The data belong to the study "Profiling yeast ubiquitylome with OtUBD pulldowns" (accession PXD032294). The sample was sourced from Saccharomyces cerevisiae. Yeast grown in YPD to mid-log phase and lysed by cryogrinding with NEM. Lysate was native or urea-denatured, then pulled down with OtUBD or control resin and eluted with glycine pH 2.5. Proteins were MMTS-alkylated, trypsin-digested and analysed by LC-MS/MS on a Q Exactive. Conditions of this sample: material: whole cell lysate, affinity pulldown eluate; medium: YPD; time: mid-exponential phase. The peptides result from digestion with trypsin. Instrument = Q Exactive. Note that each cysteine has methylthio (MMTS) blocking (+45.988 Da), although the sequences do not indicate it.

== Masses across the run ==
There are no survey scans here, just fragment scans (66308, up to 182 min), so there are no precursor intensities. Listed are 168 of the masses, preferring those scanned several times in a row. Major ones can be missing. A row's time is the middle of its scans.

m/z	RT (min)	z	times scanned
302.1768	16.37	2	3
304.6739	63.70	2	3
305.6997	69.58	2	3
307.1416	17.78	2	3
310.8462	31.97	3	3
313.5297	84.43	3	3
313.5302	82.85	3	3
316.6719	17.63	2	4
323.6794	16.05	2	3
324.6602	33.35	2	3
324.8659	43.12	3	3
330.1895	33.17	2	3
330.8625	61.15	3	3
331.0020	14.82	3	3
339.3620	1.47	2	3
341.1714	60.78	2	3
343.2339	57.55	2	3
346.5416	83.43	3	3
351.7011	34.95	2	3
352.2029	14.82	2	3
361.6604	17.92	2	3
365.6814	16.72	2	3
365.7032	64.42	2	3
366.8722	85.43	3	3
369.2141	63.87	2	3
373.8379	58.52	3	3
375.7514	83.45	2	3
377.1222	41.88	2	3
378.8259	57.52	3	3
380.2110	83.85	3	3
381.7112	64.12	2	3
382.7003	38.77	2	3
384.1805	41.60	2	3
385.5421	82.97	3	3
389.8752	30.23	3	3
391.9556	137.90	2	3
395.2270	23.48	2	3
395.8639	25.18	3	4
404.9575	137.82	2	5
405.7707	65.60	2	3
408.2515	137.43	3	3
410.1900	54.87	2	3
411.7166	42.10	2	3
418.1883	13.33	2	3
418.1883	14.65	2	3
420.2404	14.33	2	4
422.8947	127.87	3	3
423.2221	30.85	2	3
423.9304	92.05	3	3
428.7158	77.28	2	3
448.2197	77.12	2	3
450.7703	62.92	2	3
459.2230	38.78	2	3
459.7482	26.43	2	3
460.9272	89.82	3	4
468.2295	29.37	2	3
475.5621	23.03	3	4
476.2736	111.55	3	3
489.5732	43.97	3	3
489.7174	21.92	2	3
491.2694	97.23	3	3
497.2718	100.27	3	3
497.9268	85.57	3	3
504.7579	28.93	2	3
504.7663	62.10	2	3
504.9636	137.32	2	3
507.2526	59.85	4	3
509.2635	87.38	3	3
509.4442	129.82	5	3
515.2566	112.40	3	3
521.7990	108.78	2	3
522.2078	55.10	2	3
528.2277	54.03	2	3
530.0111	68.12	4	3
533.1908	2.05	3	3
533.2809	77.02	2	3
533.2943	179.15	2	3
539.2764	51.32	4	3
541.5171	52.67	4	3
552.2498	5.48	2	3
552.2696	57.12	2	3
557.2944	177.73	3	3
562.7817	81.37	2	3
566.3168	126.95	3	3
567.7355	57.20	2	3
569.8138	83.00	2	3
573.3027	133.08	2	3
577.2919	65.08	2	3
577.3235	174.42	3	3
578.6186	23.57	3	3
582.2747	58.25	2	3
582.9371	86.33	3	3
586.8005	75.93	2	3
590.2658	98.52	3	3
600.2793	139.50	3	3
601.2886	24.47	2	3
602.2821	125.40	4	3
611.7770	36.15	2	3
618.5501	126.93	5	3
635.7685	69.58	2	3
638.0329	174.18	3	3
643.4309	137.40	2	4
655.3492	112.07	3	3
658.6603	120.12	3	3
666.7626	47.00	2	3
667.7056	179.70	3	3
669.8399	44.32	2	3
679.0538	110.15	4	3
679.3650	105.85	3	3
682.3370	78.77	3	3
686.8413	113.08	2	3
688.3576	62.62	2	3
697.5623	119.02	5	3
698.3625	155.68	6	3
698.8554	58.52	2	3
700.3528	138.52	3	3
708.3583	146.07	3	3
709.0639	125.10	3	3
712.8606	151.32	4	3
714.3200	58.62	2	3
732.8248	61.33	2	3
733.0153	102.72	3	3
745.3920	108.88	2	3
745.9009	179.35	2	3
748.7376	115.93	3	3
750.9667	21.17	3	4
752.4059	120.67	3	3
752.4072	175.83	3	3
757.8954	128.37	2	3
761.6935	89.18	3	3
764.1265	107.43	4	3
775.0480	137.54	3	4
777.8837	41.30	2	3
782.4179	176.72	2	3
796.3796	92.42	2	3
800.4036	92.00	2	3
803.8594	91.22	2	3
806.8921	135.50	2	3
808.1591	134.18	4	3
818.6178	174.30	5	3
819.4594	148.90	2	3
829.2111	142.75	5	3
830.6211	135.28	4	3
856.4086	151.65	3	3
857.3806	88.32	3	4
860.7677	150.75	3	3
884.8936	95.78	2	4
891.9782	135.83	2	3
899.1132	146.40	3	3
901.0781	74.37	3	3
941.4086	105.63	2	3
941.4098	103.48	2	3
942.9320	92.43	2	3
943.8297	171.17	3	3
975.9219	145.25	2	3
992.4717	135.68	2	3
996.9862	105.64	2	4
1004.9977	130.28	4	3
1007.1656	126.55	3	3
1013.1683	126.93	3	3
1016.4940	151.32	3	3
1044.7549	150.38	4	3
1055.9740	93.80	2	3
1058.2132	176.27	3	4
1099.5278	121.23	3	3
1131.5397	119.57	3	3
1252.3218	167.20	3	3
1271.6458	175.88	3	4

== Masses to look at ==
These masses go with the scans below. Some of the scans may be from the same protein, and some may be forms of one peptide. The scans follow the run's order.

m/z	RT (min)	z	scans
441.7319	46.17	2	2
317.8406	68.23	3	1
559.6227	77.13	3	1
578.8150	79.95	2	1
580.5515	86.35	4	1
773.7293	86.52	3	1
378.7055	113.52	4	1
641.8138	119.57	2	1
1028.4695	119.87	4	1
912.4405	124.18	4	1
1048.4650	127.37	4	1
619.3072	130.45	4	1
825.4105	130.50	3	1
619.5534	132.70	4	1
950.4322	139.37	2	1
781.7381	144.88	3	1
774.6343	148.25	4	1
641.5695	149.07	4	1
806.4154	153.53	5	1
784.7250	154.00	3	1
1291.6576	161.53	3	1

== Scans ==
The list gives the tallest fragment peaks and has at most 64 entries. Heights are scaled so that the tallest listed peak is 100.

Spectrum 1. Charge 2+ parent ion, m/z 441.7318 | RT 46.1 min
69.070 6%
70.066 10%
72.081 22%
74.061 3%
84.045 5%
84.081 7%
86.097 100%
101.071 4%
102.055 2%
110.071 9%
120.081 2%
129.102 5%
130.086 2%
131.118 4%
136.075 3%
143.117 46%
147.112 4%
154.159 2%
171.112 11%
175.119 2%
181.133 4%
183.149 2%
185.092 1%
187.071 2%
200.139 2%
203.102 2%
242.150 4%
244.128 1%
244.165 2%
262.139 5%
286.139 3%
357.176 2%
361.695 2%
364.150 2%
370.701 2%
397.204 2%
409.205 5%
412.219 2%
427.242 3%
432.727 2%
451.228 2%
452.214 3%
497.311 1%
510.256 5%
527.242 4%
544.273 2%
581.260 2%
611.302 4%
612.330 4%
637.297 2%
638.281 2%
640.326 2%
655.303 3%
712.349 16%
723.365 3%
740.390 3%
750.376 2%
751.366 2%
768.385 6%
What each peak is: y1 +K (147.11) | y2 +D (262.14) | y3 +F (409.21) | y4 +T (510.26) | y5 +T (611.30) | y6 +T (712.35) | b2 +AV (171.11) | y1-H2O (129.10) | y1-NH3 (130.09) | y2-H2O (244.13) | y7-H2O^2 (397.20) | a2 (143.12) | a3 (244.17) | prec-H2O^2 (432.73) | int(TFD) (364.15) | immonium V (72.08) | immonium T (74.06) | immonium K-NH3 (84.08) | immonium F (120.08)
Candidate peptides:
1. AVTTTFDK: firm
From: 3-isopropylmalate dehydratase (LEU1, P07264)

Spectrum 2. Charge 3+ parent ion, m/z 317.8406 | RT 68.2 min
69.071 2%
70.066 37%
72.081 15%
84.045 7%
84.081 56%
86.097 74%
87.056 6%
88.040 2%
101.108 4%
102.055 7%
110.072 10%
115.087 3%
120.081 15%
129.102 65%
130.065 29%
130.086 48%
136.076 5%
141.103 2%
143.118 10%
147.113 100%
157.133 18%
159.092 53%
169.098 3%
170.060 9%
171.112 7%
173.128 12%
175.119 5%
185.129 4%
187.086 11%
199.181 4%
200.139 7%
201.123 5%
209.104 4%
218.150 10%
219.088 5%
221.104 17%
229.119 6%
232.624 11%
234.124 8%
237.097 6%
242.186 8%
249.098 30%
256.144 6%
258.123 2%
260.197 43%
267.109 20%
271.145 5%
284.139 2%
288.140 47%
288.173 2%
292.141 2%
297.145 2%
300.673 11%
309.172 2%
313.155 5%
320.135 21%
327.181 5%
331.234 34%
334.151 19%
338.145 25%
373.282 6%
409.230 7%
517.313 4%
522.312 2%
What each peak is: y1 +K (147.11) | y2 +L (260.20) | y3 +A (331.23) | y4 +W (517.31) | b2 +EH (267.11) | b3 +A (338.15) | y1-H2O (129.10) | y1-NH3 (130.09) | y2-H2O (242.19) | b2-H2O (249.10) | b3-H2O (320.14) | a1 (102.06) | int(AP-CO) (141.10) | int(AL-CO) (157.13) | int(AP) (169.10) | int(AL) (185.13) | int(HA) (209.10) | int(PW-CO) (256.14) | int(WA) (258.12) | int(PW) (284.14) | immonium P (70.07) | immonium E-H2O (84.05) | immonium K-NH3 (84.08) | immonium L/I (86.10) | immonium K (101.11) | immonium H (110.07) | immonium W (159.09)
Candidate peptides:
1. EHAPWALK: firm
From: 3-isopropylmalate dehydratase (LEU1, P07264)

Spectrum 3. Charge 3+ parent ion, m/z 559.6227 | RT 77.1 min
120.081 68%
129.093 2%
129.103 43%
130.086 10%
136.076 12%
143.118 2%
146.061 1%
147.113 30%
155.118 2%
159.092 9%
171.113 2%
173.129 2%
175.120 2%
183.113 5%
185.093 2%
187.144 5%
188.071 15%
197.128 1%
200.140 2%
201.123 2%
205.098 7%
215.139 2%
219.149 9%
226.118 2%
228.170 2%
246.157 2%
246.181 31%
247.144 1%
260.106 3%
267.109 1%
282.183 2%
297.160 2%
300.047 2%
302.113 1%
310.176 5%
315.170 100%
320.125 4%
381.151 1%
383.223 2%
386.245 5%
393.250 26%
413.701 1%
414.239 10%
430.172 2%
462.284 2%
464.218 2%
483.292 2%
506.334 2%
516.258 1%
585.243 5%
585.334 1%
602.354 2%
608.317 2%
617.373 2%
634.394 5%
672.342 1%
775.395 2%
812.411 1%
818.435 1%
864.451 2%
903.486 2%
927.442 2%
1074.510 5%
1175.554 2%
What each peak is: y1 +W (205.10) | y2 +D (320.13) | y4 +HQ (585.24) | y6 +KV (812.41) | y7 +D (927.44) | y7^2 (464.22) | y8 +F (1074.51) | y9 +T (1175.55) | b2 +KA (200.14) | b6 (602.35) | b8 +FD (864.45) | y2-H2O (302.11) | y3-H2O (430.17) | b2-NH3 (183.11) | b3-NH3 (282.18) | b4-NH3 (383.22) | b5-H2O (483.29) | b6-NH3 (585.33) | int(HQD) (381.15) | immonium F (120.08) | immonium W (159.09)
Candidate peptides:
1. KAVTTTFDKVHQDW picked at isotope +1: firm
From: 3-isopropylmalate dehydratase (LEU1, P07264)

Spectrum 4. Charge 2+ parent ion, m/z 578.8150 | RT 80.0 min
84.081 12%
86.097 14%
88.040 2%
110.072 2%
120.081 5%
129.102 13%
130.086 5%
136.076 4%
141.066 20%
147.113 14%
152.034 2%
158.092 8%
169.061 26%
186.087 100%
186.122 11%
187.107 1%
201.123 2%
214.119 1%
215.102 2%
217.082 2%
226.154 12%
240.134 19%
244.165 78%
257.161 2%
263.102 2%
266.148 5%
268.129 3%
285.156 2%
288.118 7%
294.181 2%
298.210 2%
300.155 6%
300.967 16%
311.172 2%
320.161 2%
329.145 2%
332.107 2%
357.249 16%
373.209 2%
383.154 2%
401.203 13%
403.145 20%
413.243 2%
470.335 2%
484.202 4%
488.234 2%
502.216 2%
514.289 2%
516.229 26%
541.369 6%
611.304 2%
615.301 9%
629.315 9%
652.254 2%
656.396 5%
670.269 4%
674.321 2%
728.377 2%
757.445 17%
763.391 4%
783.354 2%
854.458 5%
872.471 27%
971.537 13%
What each peak is: y1 +K (147.11) | y2 +P (244.17) | y3 +I (357.25) | y4 +I (470.34) | y5 +A (541.37) | y6 +D (656.40) | y7 +T (757.45) | y8 +D (872.47) | y9 +V (971.54) | b2 +AN (186.09) | b3 +V (285.16) | y1-H2O (129.10) | y1-NH3 (130.09) | y2-H2O (226.15) | y8-H2O (854.46) | b2-NH3 (169.06) | b3-NH3 (268.13) | b4-NH3 (383.15) | b5-NH3 (484.20) | b7-NH3 (670.27) | b8-NH3 (783.35) | a2 (158.09) | a3 (257.16) | int(NV-CO) (186.12) | int(VD-CO) (187.11) | int(NV) (214.12) | int(VD) (215.10) | int(DT) (217.08) | int(TDA) (288.12) | int(AII) (298.21) | int(DAI) (300.16) | int(NVD) (329.15) | int(DTD) (332.11) | int(TDAI) (401.20) | int(DTDA) (403.15) | immonium K-NH3 (84.08) | immonium L/I (86.10) | immonium D (88.04)
Candidate peptides:
1. ANVDTDAIIPK: firm
From: 3-isopropylmalate dehydratase (LEU1, P07264)

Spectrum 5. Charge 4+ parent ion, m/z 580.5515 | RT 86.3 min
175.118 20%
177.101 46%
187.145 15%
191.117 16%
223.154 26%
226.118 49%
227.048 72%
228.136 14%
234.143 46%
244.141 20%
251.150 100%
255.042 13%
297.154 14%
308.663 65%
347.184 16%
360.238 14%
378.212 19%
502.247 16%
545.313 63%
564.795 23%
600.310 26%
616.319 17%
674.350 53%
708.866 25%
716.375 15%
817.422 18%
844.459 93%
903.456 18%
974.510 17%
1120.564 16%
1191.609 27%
What each peak is: y3 +GRK (360.24) | y5 +NA (545.31) | y6 +E (674.35) | y8 +GL (844.46) | y10 +FE (1120.56) | y11 +A (1191.61) | y13^2 +PQ (708.87) | b2 +HL (251.15) | b4^2 +VH (244.14) | b5 +E (616.32) | b5^2 (308.66) | b8 +VTS (903.46) | b10^2 +PQ (564.80) | b11^2 +A (600.31) | a2 (223.15) | int(PQ) (226.12) | int(PQA) (297.15)
Candidate peptides:
1. HLVHEVTSPQAFEGLENAGRK: firm
From: 3-isopropylmalate dehydratase (LEU1, P07264)

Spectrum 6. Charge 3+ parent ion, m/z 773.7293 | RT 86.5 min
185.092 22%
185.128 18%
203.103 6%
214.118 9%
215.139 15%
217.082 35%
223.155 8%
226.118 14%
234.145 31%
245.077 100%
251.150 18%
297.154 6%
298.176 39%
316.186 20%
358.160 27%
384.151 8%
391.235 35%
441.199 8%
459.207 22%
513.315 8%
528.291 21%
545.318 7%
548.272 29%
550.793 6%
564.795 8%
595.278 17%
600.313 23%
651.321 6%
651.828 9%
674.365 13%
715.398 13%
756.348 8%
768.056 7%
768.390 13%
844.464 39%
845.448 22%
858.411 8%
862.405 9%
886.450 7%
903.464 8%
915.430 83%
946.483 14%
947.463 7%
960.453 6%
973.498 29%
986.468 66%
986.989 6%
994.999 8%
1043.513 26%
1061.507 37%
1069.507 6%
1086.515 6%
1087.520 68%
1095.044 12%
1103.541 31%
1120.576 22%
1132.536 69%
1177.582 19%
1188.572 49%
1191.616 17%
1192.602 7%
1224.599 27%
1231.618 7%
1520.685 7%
Same neutral mass as scan 5, in a different charge state and at about the same time. Recurring here: scan 5's b8, b10^2, b11^2, y5, y6, y8, y10 and y11.
What each peak is: y5 (545.32) | y6 +E (674.37) | y8 +GL (844.46) | y9 +E (973.50) | y10 +F (1120.58) | y11 +A (1191.62) | b2 +HL (251.15) | b6 (715.40) | b8 +TS (903.46) | b10^2 +PQ (564.80) | b11^2 +A (600.31) | y5-NH3 (528.29) | y10-NH3 (1103.54) | y12-NH3^2 (651.83) | a2 (223.16) | prec-NH3^3 (768.06) | int(PQA) (297.15) | prec-NH3^3 13C (768.39)
Candidate peptides:
1. HLVHEVTSPQAFEGLENAGRK: good
From: 3-isopropylmalate dehydratase (LEU1, P07264)

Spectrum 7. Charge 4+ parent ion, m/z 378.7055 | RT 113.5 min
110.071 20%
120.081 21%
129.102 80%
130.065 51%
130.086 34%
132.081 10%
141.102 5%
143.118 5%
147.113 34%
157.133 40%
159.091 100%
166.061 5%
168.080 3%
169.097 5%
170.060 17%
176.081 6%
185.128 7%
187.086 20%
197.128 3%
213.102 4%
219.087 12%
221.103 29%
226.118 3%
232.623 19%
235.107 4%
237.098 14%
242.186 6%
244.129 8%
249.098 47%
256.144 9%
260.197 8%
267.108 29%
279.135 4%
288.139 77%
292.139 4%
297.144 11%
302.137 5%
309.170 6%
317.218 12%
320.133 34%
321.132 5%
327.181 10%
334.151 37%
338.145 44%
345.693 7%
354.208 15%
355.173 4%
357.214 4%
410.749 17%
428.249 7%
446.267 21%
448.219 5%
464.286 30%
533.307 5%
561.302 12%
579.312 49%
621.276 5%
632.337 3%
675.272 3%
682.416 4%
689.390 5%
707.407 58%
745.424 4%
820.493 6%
Against scan 2, the neutral mass is about 560.29 Da heavier. Shared peaks include that scan's b2, b3, y1 and y2.
What each peak is: y1 +K (147.11) | y2 +I (260.20) | y3 +G (317.22) | y4 +F (464.29) | y5 +D (579.31) | y6 +K (707.41) | y6^2 (354.21) | y7 +L (820.49) | y7^2 (410.75) | y8^2 +A (446.27) | b2 +EH (267.11) | b3 +A (338.15) | b5 +PW (621.28) | y1-H2O (129.10) | y1-NH3 (130.09) | y2-H2O (242.19) | y5-H2O (561.30) | y6-H2O (689.39) | y6-NH3^2 (345.69) | b2-H2O (249.10) | b3-H2O (320.13) | b5-H2O^2 (302.14) | int(AP-CO) (141.10) | int(AL-CO) (157.13) | int(AP) (169.10) | int(AL) (185.13) | int(KD) (244.13) | int(APW) (355.17) | int(LKD) (357.21) | int(ALKD) (428.25) | int(KDFG) (448.22) | immonium H (110.07) | immonium F (120.08) | immonium W (159.09)
Candidate peptides:
1. EHAPWALKDFGIK: firm
From: 3-isopropylmalate dehydratase (LEU1, P07264)

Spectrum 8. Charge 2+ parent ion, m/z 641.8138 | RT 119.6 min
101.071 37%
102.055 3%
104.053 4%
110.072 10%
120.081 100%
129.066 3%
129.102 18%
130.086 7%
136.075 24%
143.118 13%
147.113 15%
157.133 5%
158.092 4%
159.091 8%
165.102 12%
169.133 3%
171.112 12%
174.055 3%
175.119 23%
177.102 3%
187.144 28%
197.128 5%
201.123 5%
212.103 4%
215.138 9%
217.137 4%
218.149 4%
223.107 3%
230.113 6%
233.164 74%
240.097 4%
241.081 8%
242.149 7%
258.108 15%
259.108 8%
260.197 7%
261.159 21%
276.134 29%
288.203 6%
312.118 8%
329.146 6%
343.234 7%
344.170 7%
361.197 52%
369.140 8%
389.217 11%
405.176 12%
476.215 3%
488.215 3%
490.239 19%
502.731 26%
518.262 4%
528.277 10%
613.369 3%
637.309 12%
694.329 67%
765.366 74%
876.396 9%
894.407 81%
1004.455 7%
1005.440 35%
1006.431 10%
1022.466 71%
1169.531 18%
What each peak is: y1 +R (175.12) | y2 +W (361.20) | y3 +E (490.24) | y4 +F (637.31) | y5 +G (694.33) | y6 +A (765.37) | y7 +E (894.41) | y8 +Q (1022.47) | y9 +F (1169.53) | b2 +IF (261.16) | b3 +Q (389.22) | b4 +E (518.26) | y1-NH3 (158.09) | y2-NH3 (344.17) | y7-H2O (876.40) | y8-H2O (1004.46) | y8-NH3 (1005.44) | y8-H2O^2 (502.73) | a2 (233.16) | int(AG) (129.07) | int(QE-CO) (230.11) | int(QE-H2O) (240.10) | int(QE) (258.11) | int(FQ) (276.13) | int(QEA) (329.15) | int(FQE) (405.18) | int(FQEA) (476.22) | immonium Q (101.07) | immonium E (102.06) | immonium F (120.08) | immonium W (159.09)
Candidate peptides:
1. IFQEAGFEWR: firm
From: 3-isopropylmalate dehydratase (LEU1, P07264)

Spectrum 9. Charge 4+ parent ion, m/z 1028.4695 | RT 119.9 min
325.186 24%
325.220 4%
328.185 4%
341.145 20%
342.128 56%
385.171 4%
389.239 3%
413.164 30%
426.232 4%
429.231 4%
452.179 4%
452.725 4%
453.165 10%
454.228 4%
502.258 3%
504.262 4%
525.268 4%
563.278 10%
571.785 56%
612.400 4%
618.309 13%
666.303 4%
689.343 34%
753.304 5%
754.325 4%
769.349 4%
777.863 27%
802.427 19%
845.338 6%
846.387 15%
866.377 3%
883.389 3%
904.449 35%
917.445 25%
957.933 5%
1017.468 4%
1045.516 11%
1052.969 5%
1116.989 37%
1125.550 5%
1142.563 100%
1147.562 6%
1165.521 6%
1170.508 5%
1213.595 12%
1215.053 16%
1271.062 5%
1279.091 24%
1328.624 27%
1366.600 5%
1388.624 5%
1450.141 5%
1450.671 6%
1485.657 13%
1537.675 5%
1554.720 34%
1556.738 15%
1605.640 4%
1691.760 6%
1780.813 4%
What each peak is: y3 +ELK (389.24) | y4 +D (504.26) | y5 +N (618.31) | y6 +A (689.34) | y7 +I (802.43) | y8 +D (917.45) | y9 +Q (1045.52) | y10 +P (1142.56) | y10^2 (571.79) | y11 +A (1213.60) | y12 +D (1328.62) | y14 +PE (1554.72) | y14^2 (777.86) | b3 +VEV (328.19) | b4 +T (429.23) | b9 (1017.47) | b12 +ELE (1388.62) | b16 (1780.81) | b20^2 (1116.99) | b21^2 +P (1165.52) | b22^2 +V (1215.05) | b23^2 +Q (1279.09) | y10-NH3 (1125.55) | y10-NH3^2 (563.28) | y14-NH3 (1537.68) | y14-NH3^2 (769.35) | int(PVQ) (325.19) | int(PQD) (341.15) | int(PED) (342.13) | int(PEDA) (413.16) | int(EPVQ) (454.23) | int(PQDIA) (525.27) | int(PVQPED) (666.30)
Candidate peptides:
1. VEVTSEDEKELESAAYDHAEPVQPEDAPQDIANDELK: good
From: 3-isopropylmalate dehydratase (LEU1, P07264)

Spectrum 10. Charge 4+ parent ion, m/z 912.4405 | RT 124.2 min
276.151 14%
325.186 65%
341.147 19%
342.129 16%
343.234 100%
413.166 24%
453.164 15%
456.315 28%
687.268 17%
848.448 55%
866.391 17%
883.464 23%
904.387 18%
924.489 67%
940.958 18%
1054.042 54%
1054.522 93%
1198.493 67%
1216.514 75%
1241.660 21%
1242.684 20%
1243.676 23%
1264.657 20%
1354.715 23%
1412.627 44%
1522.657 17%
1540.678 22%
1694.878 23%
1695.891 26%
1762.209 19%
What each peak is: y3 +PVK (343.23) | y4 +I (456.32) | y11 (1241.66) | y15 (1694.88) | y16^2 +A (883.46) | y19^2 +PED (1054.04) | b11 (1216.51) | b13 +PV (1412.63) | b14 +Q (1540.68) | b11-H2O (1198.49) | b14-H2O (1522.66) | int(PVQ) (325.19) | int(PED) (342.13) | int(PEDA) (413.17) | y15 13C (1695.89)
Candidate peptides:
1. ELESAAYDHAEPVQPEDAPQDIANDELKDIPVK: good
From: 3-isopropylmalate dehydratase (LEU1, P07264)

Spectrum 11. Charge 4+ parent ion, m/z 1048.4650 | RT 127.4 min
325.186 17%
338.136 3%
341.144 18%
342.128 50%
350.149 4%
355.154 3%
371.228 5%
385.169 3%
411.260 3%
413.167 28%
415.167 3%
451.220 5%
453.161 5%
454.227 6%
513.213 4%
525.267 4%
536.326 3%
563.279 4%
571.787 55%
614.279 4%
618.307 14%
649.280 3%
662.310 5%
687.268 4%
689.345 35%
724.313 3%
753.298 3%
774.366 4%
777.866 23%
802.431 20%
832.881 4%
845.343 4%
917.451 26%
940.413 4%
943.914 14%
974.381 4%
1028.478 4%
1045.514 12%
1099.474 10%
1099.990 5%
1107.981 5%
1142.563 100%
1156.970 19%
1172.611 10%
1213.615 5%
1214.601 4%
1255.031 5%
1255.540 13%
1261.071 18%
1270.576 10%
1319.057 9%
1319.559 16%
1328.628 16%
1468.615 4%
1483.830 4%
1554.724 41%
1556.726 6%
What each peak is: y5 (618.31) | y6 +A (689.35) | y7 +I (802.43) | y8 +D (917.45) | y9 +Q (1045.51) | y10 +P (1142.56) | y10^2 (571.79) | y12 +DA (1328.63) | y14 +PE (1554.72) | y14^2 (777.87) | b12 (1468.62) | b20^2 (1156.97) | b22^2 +PV (1255.03) | b23^2 +Q (1319.06) | y3-H2O (371.23) | y9-NH3 (1028.48) | y10-NH3^2 (563.28) | y15-H2O^2 (832.88) | b20-H3PO4^2 (1107.98) | int(PVQ) (325.19) | int(PQD) (341.14) | int(PED) (342.13) | int(PEDA) (413.17) | int(EPVQ) (454.23) | int(PQDIA) (525.27) | b22^2 13C (1255.54) | b23^2 13C (1319.56)
Candidate peptides:
1. VEVTS(ph)EDEKELESAAYDHAEPVQPEDAPQDIANDELK: tentative
2. VEVTSEDEKELES(ph)AAYDHAEPVQPEDAPQDIANDELK: speculative
3. VEVT(ph)SEDEKELESAAYDHAEPVQPEDAPQDIANDELK: speculative
These differ only in where the modification sits.
From: 3-isopropylmalate dehydratase (LEU1, P07264)

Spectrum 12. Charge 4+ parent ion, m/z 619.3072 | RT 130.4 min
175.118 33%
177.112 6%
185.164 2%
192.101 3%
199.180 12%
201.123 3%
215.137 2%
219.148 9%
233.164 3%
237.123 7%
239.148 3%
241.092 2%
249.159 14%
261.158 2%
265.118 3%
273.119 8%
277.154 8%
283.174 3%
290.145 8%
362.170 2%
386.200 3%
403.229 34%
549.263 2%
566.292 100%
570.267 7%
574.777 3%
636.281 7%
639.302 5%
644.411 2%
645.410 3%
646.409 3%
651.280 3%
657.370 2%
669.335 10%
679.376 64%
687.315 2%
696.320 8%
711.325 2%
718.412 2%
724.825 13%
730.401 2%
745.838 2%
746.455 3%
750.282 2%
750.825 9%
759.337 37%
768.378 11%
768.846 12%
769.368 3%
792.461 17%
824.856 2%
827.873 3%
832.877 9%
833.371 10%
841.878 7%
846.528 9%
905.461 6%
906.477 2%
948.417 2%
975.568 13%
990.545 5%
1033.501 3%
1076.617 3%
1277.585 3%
What each peak is: y1 +R (175.12) | y2 +D (290.15) | y3 +I (403.23) | y4 +Y (566.29) | y5 +L (679.38) | y6 +L (792.46) | b3 +VFD (362.17) | b5 +AH (570.27) | b6 +V (669.34) | b8 +VH (905.46) | b10^2 +QD (574.78) | b11 +E (1277.59) | b11^2 (639.30) | b12^2 +N (696.32) | b13^2 +G (724.83) | b15^2 +SF (841.88) | y2-NH3 (273.12) | y3-NH3 (386.20) | y4-NH3 (549.26) | b12-H2O^2 (687.32) | b14-H2O^2 (759.34) | b15-H2O^2 (832.88) | b15-NH3^2 (833.37) | a2 (219.15) | int(FL-CO) (233.16) | int(LY-CO) (249.16) | int(FL) (261.16) | int(LY) (277.15)
Candidate peptides:
1. VFDAHVVHQDENGSFLLYIDR: firm
From: 3-isopropylmalate dehydratase (LEU1, P07264)

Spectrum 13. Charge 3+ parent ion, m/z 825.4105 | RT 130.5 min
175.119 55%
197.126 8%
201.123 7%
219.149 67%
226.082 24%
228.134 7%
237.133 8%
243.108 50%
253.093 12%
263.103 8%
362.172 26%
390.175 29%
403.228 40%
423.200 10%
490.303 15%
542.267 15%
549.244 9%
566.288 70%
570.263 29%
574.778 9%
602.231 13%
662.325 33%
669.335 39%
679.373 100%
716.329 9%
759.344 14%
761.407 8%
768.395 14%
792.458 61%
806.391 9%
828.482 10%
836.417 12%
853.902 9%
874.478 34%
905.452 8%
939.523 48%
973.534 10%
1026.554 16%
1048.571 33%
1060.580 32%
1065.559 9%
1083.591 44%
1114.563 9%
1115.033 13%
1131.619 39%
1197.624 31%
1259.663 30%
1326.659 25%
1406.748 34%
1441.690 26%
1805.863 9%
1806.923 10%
The same neutral mass as scan 12, in a different charge state and at about the same time. Recurring here: scan 12's b6, b8, b10^2, y1, y3, y4, y5 and y6.
What each peak is: y1 +R (175.12) | y3 +ID (403.23) | y4 +Y (566.29) | y5 +L (679.37) | y6 +L (792.46) | y7 +F (939.52) | y8 +S (1026.55) | y9 +G (1083.59) | y10 +N (1197.62) | y11 +E (1326.66) | y12 +D (1441.69) | y14^2 +HQ (853.90) | y15 +V (1805.86) | b3 +VFD (362.17) | b5 +AH (570.26) | b6 +V (669.34) | b7 +V (768.40) | b8 +H (905.45) | b10^2 +QD (574.78) | y9-H2O (1065.56) | b14-H2O^2 (759.34) | a2 (219.15) | a5 (542.27) | int(HV) (237.13) | int(FD) (263.10)
Candidate peptides:
1. VFDAHVVHQDENGSFLLYIDR: firm
From: 3-isopropylmalate dehydratase (LEU1, P07264)

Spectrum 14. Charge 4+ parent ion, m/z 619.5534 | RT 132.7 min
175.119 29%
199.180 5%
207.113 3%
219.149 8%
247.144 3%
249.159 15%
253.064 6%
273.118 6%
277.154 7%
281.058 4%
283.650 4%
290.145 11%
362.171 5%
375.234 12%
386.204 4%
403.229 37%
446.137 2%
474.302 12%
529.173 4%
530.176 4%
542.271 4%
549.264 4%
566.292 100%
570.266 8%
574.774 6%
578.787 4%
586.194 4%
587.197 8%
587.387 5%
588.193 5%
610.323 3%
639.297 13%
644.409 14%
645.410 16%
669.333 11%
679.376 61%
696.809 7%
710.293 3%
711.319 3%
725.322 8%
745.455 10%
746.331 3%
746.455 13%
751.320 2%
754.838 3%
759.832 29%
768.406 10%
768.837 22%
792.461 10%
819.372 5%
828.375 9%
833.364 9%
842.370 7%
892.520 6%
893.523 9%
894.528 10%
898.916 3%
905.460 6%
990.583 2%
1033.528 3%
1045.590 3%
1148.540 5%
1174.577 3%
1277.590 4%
Compared with scan 13, this peptide measures about 0.97 Da heavier. Shared peaks include that scan's b7, b8, b10^2, y1, y3, y4, y5 and y6.
What each peak is: y1 +R (175.12) | y2 +D (290.15) | y3 +I (403.23) | y4 +Y (566.29) | y4^2 (283.65) | y5 +L (679.38) | y6 +L (792.46) | b2 +VF (247.14) | b3 +D (362.17) | b5 +AH (570.27) | b6 +V (669.33) | b7 +V (768.41) | b8 +H (905.46) | b9 +Q (1033.53) | b10 +D (1148.54) | b10^2 (574.77) | b11 +E (1277.59) | b11^2 (639.30) | b12^2 +N(deam) (696.81) | b13^2 +G (725.32) | b14^2 +S (768.84) | b15^2 +F (842.37) | b16^2 +L (898.92) | y2-NH3 (273.12) | y3-NH3 (386.20) | y4-NH3 (549.26) | b14-H2O^2 (759.83) | b15-H2O^2 (833.36) | a2 (219.15) | a5 (542.27) | int(LY-CO) (249.16) | int(LY) (277.15)
Candidate peptides:
1. VFDAHVVHQDEN(deam)GSFLLYIDR: firm
From: 3-isopropylmalate dehydratase (LEU1, P07264)

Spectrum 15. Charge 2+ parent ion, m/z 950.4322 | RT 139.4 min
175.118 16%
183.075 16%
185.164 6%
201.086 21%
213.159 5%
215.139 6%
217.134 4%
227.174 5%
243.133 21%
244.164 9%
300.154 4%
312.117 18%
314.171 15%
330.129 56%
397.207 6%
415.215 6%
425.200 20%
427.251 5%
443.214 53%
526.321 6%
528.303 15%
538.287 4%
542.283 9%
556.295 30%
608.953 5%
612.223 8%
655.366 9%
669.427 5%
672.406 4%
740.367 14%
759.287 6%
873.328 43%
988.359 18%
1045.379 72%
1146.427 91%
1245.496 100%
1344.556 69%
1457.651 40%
What each peak is: y1 +R (175.12) | y6 (612.22) | y7 +F (759.29) | y8 +N (873.33) | y9 +D (988.36) | y10 +G (1045.38) | y11 +T (1146.43) | y12 +V (1245.50) | y13 +V (1344.56) | y14 +L (1457.65) | b2 +EA (201.09) | b3 +E (330.13) | b4 +I (443.21) | b5 +L (556.30) | b6 +V (655.37) | b2-H2O (183.08) | b3-H2O (312.12) | b4-H2O (425.20) | b5-H2O (538.29) | a4 (415.22) | a5 (528.30) | int(LV-CO) (185.16) | int(LV) (213.16) | int(EI-CO) (215.14) | int(IL) (227.17) | int(EI) (243.13) | int(AEI) (314.17) | int(AEIL) (427.25)
Candidate peptides:
1. EAEILVVTGDNFGCGSSR: firm
From: 3-isopropylmalate dehydratase (LEU1, P07264)

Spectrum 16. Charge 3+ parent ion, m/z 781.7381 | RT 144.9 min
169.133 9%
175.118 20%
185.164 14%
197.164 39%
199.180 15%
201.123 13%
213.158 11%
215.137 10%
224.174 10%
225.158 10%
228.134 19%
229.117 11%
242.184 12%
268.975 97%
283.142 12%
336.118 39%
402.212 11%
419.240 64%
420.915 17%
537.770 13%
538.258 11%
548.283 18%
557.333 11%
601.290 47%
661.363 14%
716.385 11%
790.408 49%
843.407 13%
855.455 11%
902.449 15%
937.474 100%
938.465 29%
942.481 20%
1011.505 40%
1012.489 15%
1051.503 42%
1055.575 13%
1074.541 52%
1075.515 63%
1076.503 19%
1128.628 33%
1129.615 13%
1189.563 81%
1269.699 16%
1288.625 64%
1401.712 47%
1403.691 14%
What each peak is: y1 +R (175.12) | y3 +PF (419.24) | y4 +E (548.28) | y5 +I (661.36) | y6 +E (790.41) | y7 +F (937.47) | y8 +H (1074.54) | y8^2 (537.77) | y9 +D (1189.56) | y10 +V (1288.63) | y11 +L (1401.71) | y18^2 (1051.50) | b2 +KI (242.18) | b5 +LDS (557.33) | b8 +DGN (843.41) | b9 +V (942.48) | b10 +L (1055.58) | b18^2 (1011.51) | y3-NH3 (402.21) | b2-H2O (224.17) | b2-NH3 (225.16) | b3-H2O^2 (169.13) | int(VL-CO) (185.16) | int(LD-CO) (201.12) | int(VL) (213.16) | int(LD) (229.12)
Candidate peptides:
1. KILDSDGNVLVDHFEIEPFR: firm
From: 3-isopropylmalate dehydratase (LEU1, P07264)

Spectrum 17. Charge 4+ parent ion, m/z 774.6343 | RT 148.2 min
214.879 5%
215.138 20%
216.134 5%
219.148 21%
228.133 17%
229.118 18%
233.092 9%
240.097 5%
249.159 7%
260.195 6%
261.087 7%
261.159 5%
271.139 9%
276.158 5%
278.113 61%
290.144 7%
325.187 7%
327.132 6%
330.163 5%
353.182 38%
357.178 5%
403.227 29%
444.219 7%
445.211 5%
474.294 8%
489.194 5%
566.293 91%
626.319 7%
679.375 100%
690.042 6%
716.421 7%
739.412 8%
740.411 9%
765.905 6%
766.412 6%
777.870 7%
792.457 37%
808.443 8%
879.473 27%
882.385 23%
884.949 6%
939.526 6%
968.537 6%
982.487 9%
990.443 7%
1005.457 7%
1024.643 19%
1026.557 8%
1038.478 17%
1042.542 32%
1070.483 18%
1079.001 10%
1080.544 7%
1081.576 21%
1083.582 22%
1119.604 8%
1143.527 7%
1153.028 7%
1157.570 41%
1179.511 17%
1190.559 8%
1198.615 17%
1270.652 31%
Relative to scan 14, this peptide measures about 620.32 Da heavier. The peaks in common include scan 14's y2, y3, y4, y5 and y6. Shifted by that mass, divided by the ion's charge: that scan's b3 to 982.49 (b8 here), b14^2 to 1079.00 (b19^2 here).
What each peak is: y2 +DR (290.14) | y3 +I (403.23) | y4 +Y (566.29) | y5 +L (679.38) | y6 +L (792.46) | y7 +F (939.53) | y8 +S (1026.56) | y9 +G (1083.58) | y10 +N(deam) (1198.62) | b2 +TL (215.14) | b8 (982.49) | b19^2 (1079.00) | b19-NH3^2 (1070.48) | b20-H2O^2 (1143.53)
Candidate peptides:
1. TLYDKVFDAHVVHQDEN(deam)GSFLLYIDR: good
From: 3-isopropylmalate dehydratase (LEU1, P07264)

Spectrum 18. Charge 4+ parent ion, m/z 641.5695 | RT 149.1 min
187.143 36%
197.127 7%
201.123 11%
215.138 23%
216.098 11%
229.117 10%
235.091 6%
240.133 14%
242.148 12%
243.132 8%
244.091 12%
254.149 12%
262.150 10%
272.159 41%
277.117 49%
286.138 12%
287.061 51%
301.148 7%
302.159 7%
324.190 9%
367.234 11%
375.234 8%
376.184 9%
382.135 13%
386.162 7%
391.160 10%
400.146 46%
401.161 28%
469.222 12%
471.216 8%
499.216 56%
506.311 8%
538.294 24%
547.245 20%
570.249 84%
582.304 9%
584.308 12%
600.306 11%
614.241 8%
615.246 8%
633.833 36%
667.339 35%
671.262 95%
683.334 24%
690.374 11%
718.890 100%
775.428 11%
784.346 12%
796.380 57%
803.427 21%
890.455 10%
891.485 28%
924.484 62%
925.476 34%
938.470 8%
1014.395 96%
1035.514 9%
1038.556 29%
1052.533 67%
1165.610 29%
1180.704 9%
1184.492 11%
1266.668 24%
What each peak is: y2 +SR (262.15) | y3 +I (375.23) | y4 +Y (538.29) | y5 +E (667.34) | y6 +E (796.38) | y7 +K (924.48) | y8 +Q (1052.53) | y9 +L (1165.61) | y10 +T (1266.67) | y10^2 (633.83) | y11^2 +I (690.37) | y12^2 +G (718.89) | y13^2 +I (775.43) | y15^2 +DD (890.46) | b2 +HC (287.06) | b3 +L (400.15) | b4 +V (499.22) | b5 +N(deam) (614.24) | b6 +G (671.26) | b7 +L (784.35) | b9 +DD (1014.40) | b11 +IG (1184.49) | y8-NH3 (1035.51) | b3-H2O (382.14) | a4 (471.22) | int(IT-CO) (187.14) | int(IT-H2O) (197.13) | int(IS) (201.12) | int(IT) (215.14) | int(LD) (229.12) | int(LQ) (242.15) | int(GIT-H2O) (254.15) | int(GIT) (272.16) | int(N(deam)GL) (286.14)
Candidate peptides:
1. HCLVN(deam)GLDDIGITLQKEEYISR: firm
From: 3-isopropylmalate dehydratase (LEU1, P07264)

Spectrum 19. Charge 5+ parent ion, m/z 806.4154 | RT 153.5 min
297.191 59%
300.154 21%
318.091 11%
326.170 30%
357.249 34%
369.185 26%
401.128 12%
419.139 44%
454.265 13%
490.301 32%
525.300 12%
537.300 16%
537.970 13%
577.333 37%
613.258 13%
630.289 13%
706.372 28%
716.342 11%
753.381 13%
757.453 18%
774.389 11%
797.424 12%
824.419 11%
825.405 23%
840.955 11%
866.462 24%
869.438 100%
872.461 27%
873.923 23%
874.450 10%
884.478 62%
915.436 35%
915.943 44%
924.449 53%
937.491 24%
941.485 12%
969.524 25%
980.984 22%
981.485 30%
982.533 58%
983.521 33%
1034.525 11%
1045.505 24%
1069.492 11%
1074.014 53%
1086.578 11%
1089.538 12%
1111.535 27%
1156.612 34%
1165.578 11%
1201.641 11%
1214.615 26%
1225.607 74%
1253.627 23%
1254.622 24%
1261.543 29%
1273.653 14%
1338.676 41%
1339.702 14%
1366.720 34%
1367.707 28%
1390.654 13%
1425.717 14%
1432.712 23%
What each peak is: y3 +IPK (357.25) | y7 (757.45) | y8 +D (872.46) | y11 +ANV (1156.61) | y15^3 (537.30) | y16^2 +A (840.96) | y17^2 +S (884.48) | y19^2 +GI (969.52) | b3 +SDD (318.09) | b4 +T (419.14) | b13 (1261.54) | b17^2 (873.92) | b18^2 +T (924.45) | b19^2 +L (980.98) | b20^2 +E (1045.51) | b21^2 +G (1074.01) | b21^3 (716.34) | b29^3 (981.49) | b4-H2O (401.13) | b18-H2O^2 (915.44) | b18-NH3^2 (915.94) | b23-NH3^2 (1165.58) | int(PAK) (297.19) | int(LEG) (300.15) | int(PLD) (326.17) | int(PLDK) (454.27) | int(PLDKA) (525.30)
Candidate peptides:
1. SDDTPAKPSSSGMKPFLTLEGISAPLDKANVDTDAIIPK picked at isotope +1: good
From: 3-isopropylmalate dehydratase (LEU1, P07264)

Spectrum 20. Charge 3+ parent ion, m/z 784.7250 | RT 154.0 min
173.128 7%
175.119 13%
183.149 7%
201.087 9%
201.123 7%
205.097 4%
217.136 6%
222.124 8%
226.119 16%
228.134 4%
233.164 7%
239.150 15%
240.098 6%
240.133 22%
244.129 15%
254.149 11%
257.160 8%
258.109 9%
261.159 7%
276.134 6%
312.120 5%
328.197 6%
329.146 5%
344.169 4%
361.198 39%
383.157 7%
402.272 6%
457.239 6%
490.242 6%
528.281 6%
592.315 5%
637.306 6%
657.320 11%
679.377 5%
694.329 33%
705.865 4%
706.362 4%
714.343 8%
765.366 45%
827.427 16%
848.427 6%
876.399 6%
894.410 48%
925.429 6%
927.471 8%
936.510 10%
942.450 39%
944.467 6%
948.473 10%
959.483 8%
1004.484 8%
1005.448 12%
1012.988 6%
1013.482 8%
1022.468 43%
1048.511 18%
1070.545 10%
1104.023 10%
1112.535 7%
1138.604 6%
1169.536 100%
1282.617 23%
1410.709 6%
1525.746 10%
Against scan 8, the neutral mass is about 1069.54 Da heavier. Recurring here: scan 8's y2, y3, y4, y5, y6, y7, y8 and y9.
What each peak is: y1 +R (175.12) | y2 +W (361.20) | y3 +E (490.24) | y4 +F (637.31) | y5 +G (694.33) | y6 +A (765.37) | y7 +E (894.41) | y8 +Q (1022.47) | y9 +F (1169.54) | y10 +I (1282.62) | y11 +K (1410.71) | y11^2 (705.87) | y12 +D (1525.75) | y14^2 +GL (848.43) | y16^2 +AE (948.47) | y17^2 +E (1012.99) | y18^2 +A (1048.51) | y19^2 +Q (1112.54) | b2 +KQ (257.16) | b3 +A (328.20) | b4 +E (457.24) | b5 +A (528.28) | b6 +E (657.32) | b7 +G (714.34) | b8 +L (827.43) | b9 +D (942.45) | b10 +K (1070.55) | b11^2 +I (592.32) | y2-NH3 (344.17) | y7-H2O (876.40) | y8-NH3 (1005.45) | y17-NH3^2 (1004.48) | y19-NH3^2 (1104.02) | b2-H2O (239.15) | b2-NH3 (240.13) | b9-NH3 (925.43) | int(AE) (201.09) | int(GF) (205.10) | int(IF-CO) (233.16) | int(QE-H2O) (240.10) | int(DK) (244.13) | int(QE) (258.11) | int(IF) (261.16) | int(FQ) (276.13) | int(QAE) (329.15) | y11^2 13C (706.36) | y17^2 13C (1013.48)
Candidate peptides:
1. KQAEAEGLDKIFQEAGFEWR: firm
From: 3-isopropylmalate dehydratase (LEU1, P07264)

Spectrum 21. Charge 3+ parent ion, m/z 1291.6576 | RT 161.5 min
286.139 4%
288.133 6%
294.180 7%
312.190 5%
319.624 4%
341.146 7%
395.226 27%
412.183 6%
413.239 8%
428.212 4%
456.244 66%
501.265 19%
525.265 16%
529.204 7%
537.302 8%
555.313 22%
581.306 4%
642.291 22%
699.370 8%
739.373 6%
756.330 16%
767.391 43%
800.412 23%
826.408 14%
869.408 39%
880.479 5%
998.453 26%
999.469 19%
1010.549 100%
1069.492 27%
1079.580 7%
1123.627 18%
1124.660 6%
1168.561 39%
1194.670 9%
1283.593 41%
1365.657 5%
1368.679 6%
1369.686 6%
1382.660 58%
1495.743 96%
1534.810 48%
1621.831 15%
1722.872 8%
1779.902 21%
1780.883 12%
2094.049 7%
What each peak is: y4 (456.24) | y5 +V (555.31) | y7 +GS (699.37) | y8 +T (800.41) | y10 +PI (1010.55) | y11 +L (1123.63) | y12 +A (1194.67) | y15 +PQD (1534.81) | y16 +S (1621.83) | y17 +T (1722.87) | y18 +G (1779.90) | b4 (529.20) | b5 +I (642.29) | b6 +N (756.33) | b7 +I (869.41) | b8 +E (998.45) | b9 +A (1069.49) | b10 +V (1168.56) | b11 +D (1283.59) | b12 +V (1382.66) | b13 +I (1495.74) | b18 (2094.05) | y5-H2O (537.30) | b13-H2O^2 (739.37) | int(AVD) (286.14) | int(TW) (288.13) | int(IPT-H2O) (294.18) | int(IPT) (312.19) | int(PQD) (341.15) | int(PQDA) (412.18) | int(IEAV) (413.24) | int(NIEA) (428.21) | int(PQDAL) (525.27)
Candidate peptides:
1. FDHEINIEAVDVIPTITWGTSPQDALPITGSVPDPK: firm
From: 3-isopropylmalate dehydratase (LEU1, P07264)

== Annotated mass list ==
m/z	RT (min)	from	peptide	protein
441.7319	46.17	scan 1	AVTTTFDK	LEU1
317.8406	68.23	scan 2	EHAPWALK	LEU1
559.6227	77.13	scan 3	KAVTTTFDKVHQDW picked at isotope +1	LEU1
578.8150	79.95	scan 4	ANVDTDAIIPK	LEU1
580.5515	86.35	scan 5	HLVHEVTSPQAFEGLENAGRK	LEU1
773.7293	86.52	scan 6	HLVHEVTSPQAFEGLENAGRK	LEU1
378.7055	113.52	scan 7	EHAPWALKDFGIK	LEU1
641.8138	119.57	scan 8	IFQEAGFEWR	LEU1
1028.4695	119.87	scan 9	VEVTSEDEKELESAAYDHAEPVQPEDAPQDIANDELK	LEU1
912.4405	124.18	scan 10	ELESAAYDHAEPVQPEDAPQDIANDELKDIPVK	LEU1
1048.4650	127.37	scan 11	VEVTS(ph)EDEKELESAAYDHAEPVQPEDAPQDIANDELK (site uncertain)	LEU1
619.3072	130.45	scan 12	VFDAHVVHQDENGSFLLYIDR	LEU1
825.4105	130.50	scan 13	VFDAHVVHQDENGSFLLYIDR	LEU1
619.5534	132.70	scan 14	VFDAHVVHQDEN(deam)GSFLLYIDR	LEU1
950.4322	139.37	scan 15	EAEILVVTGDNFGCGSSR	LEU1
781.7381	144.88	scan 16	KILDSDGNVLVDHFEIEPFR	LEU1
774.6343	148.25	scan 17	TLYDKVFDAHVVHQDEN(deam)GSFLLYIDR	LEU1
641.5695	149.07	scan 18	HCLVN(deam)GLDDIGITLQKEEYISR	LEU1
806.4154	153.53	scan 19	SDDTPAKPSSSGMKPFLTLEGISAPLDKANVDTDAIIPK picked at isotope +1	LEU1
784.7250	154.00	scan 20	KQAEAEGLDKIFQEAGFEWR	LEU1
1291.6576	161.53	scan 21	FDHEINIEAVDVIPTITWGTSPQDALPITGSVPDPK	LEU1

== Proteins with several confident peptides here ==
- Scans 1, 2, 3, 4, 5, 6, 7, 8, 9, 10, 11, 12, 13, 14, 15, 16, 17, 18, 19, 20 and 21: 17 peptides of 3-isopropylmalate dehydratase (LEU1, P07264). These scans cover residues 11-57, 286-321, 398-417, 491-571, 614-644, 696-715, 717-738 and 766-779 of its 779 residues.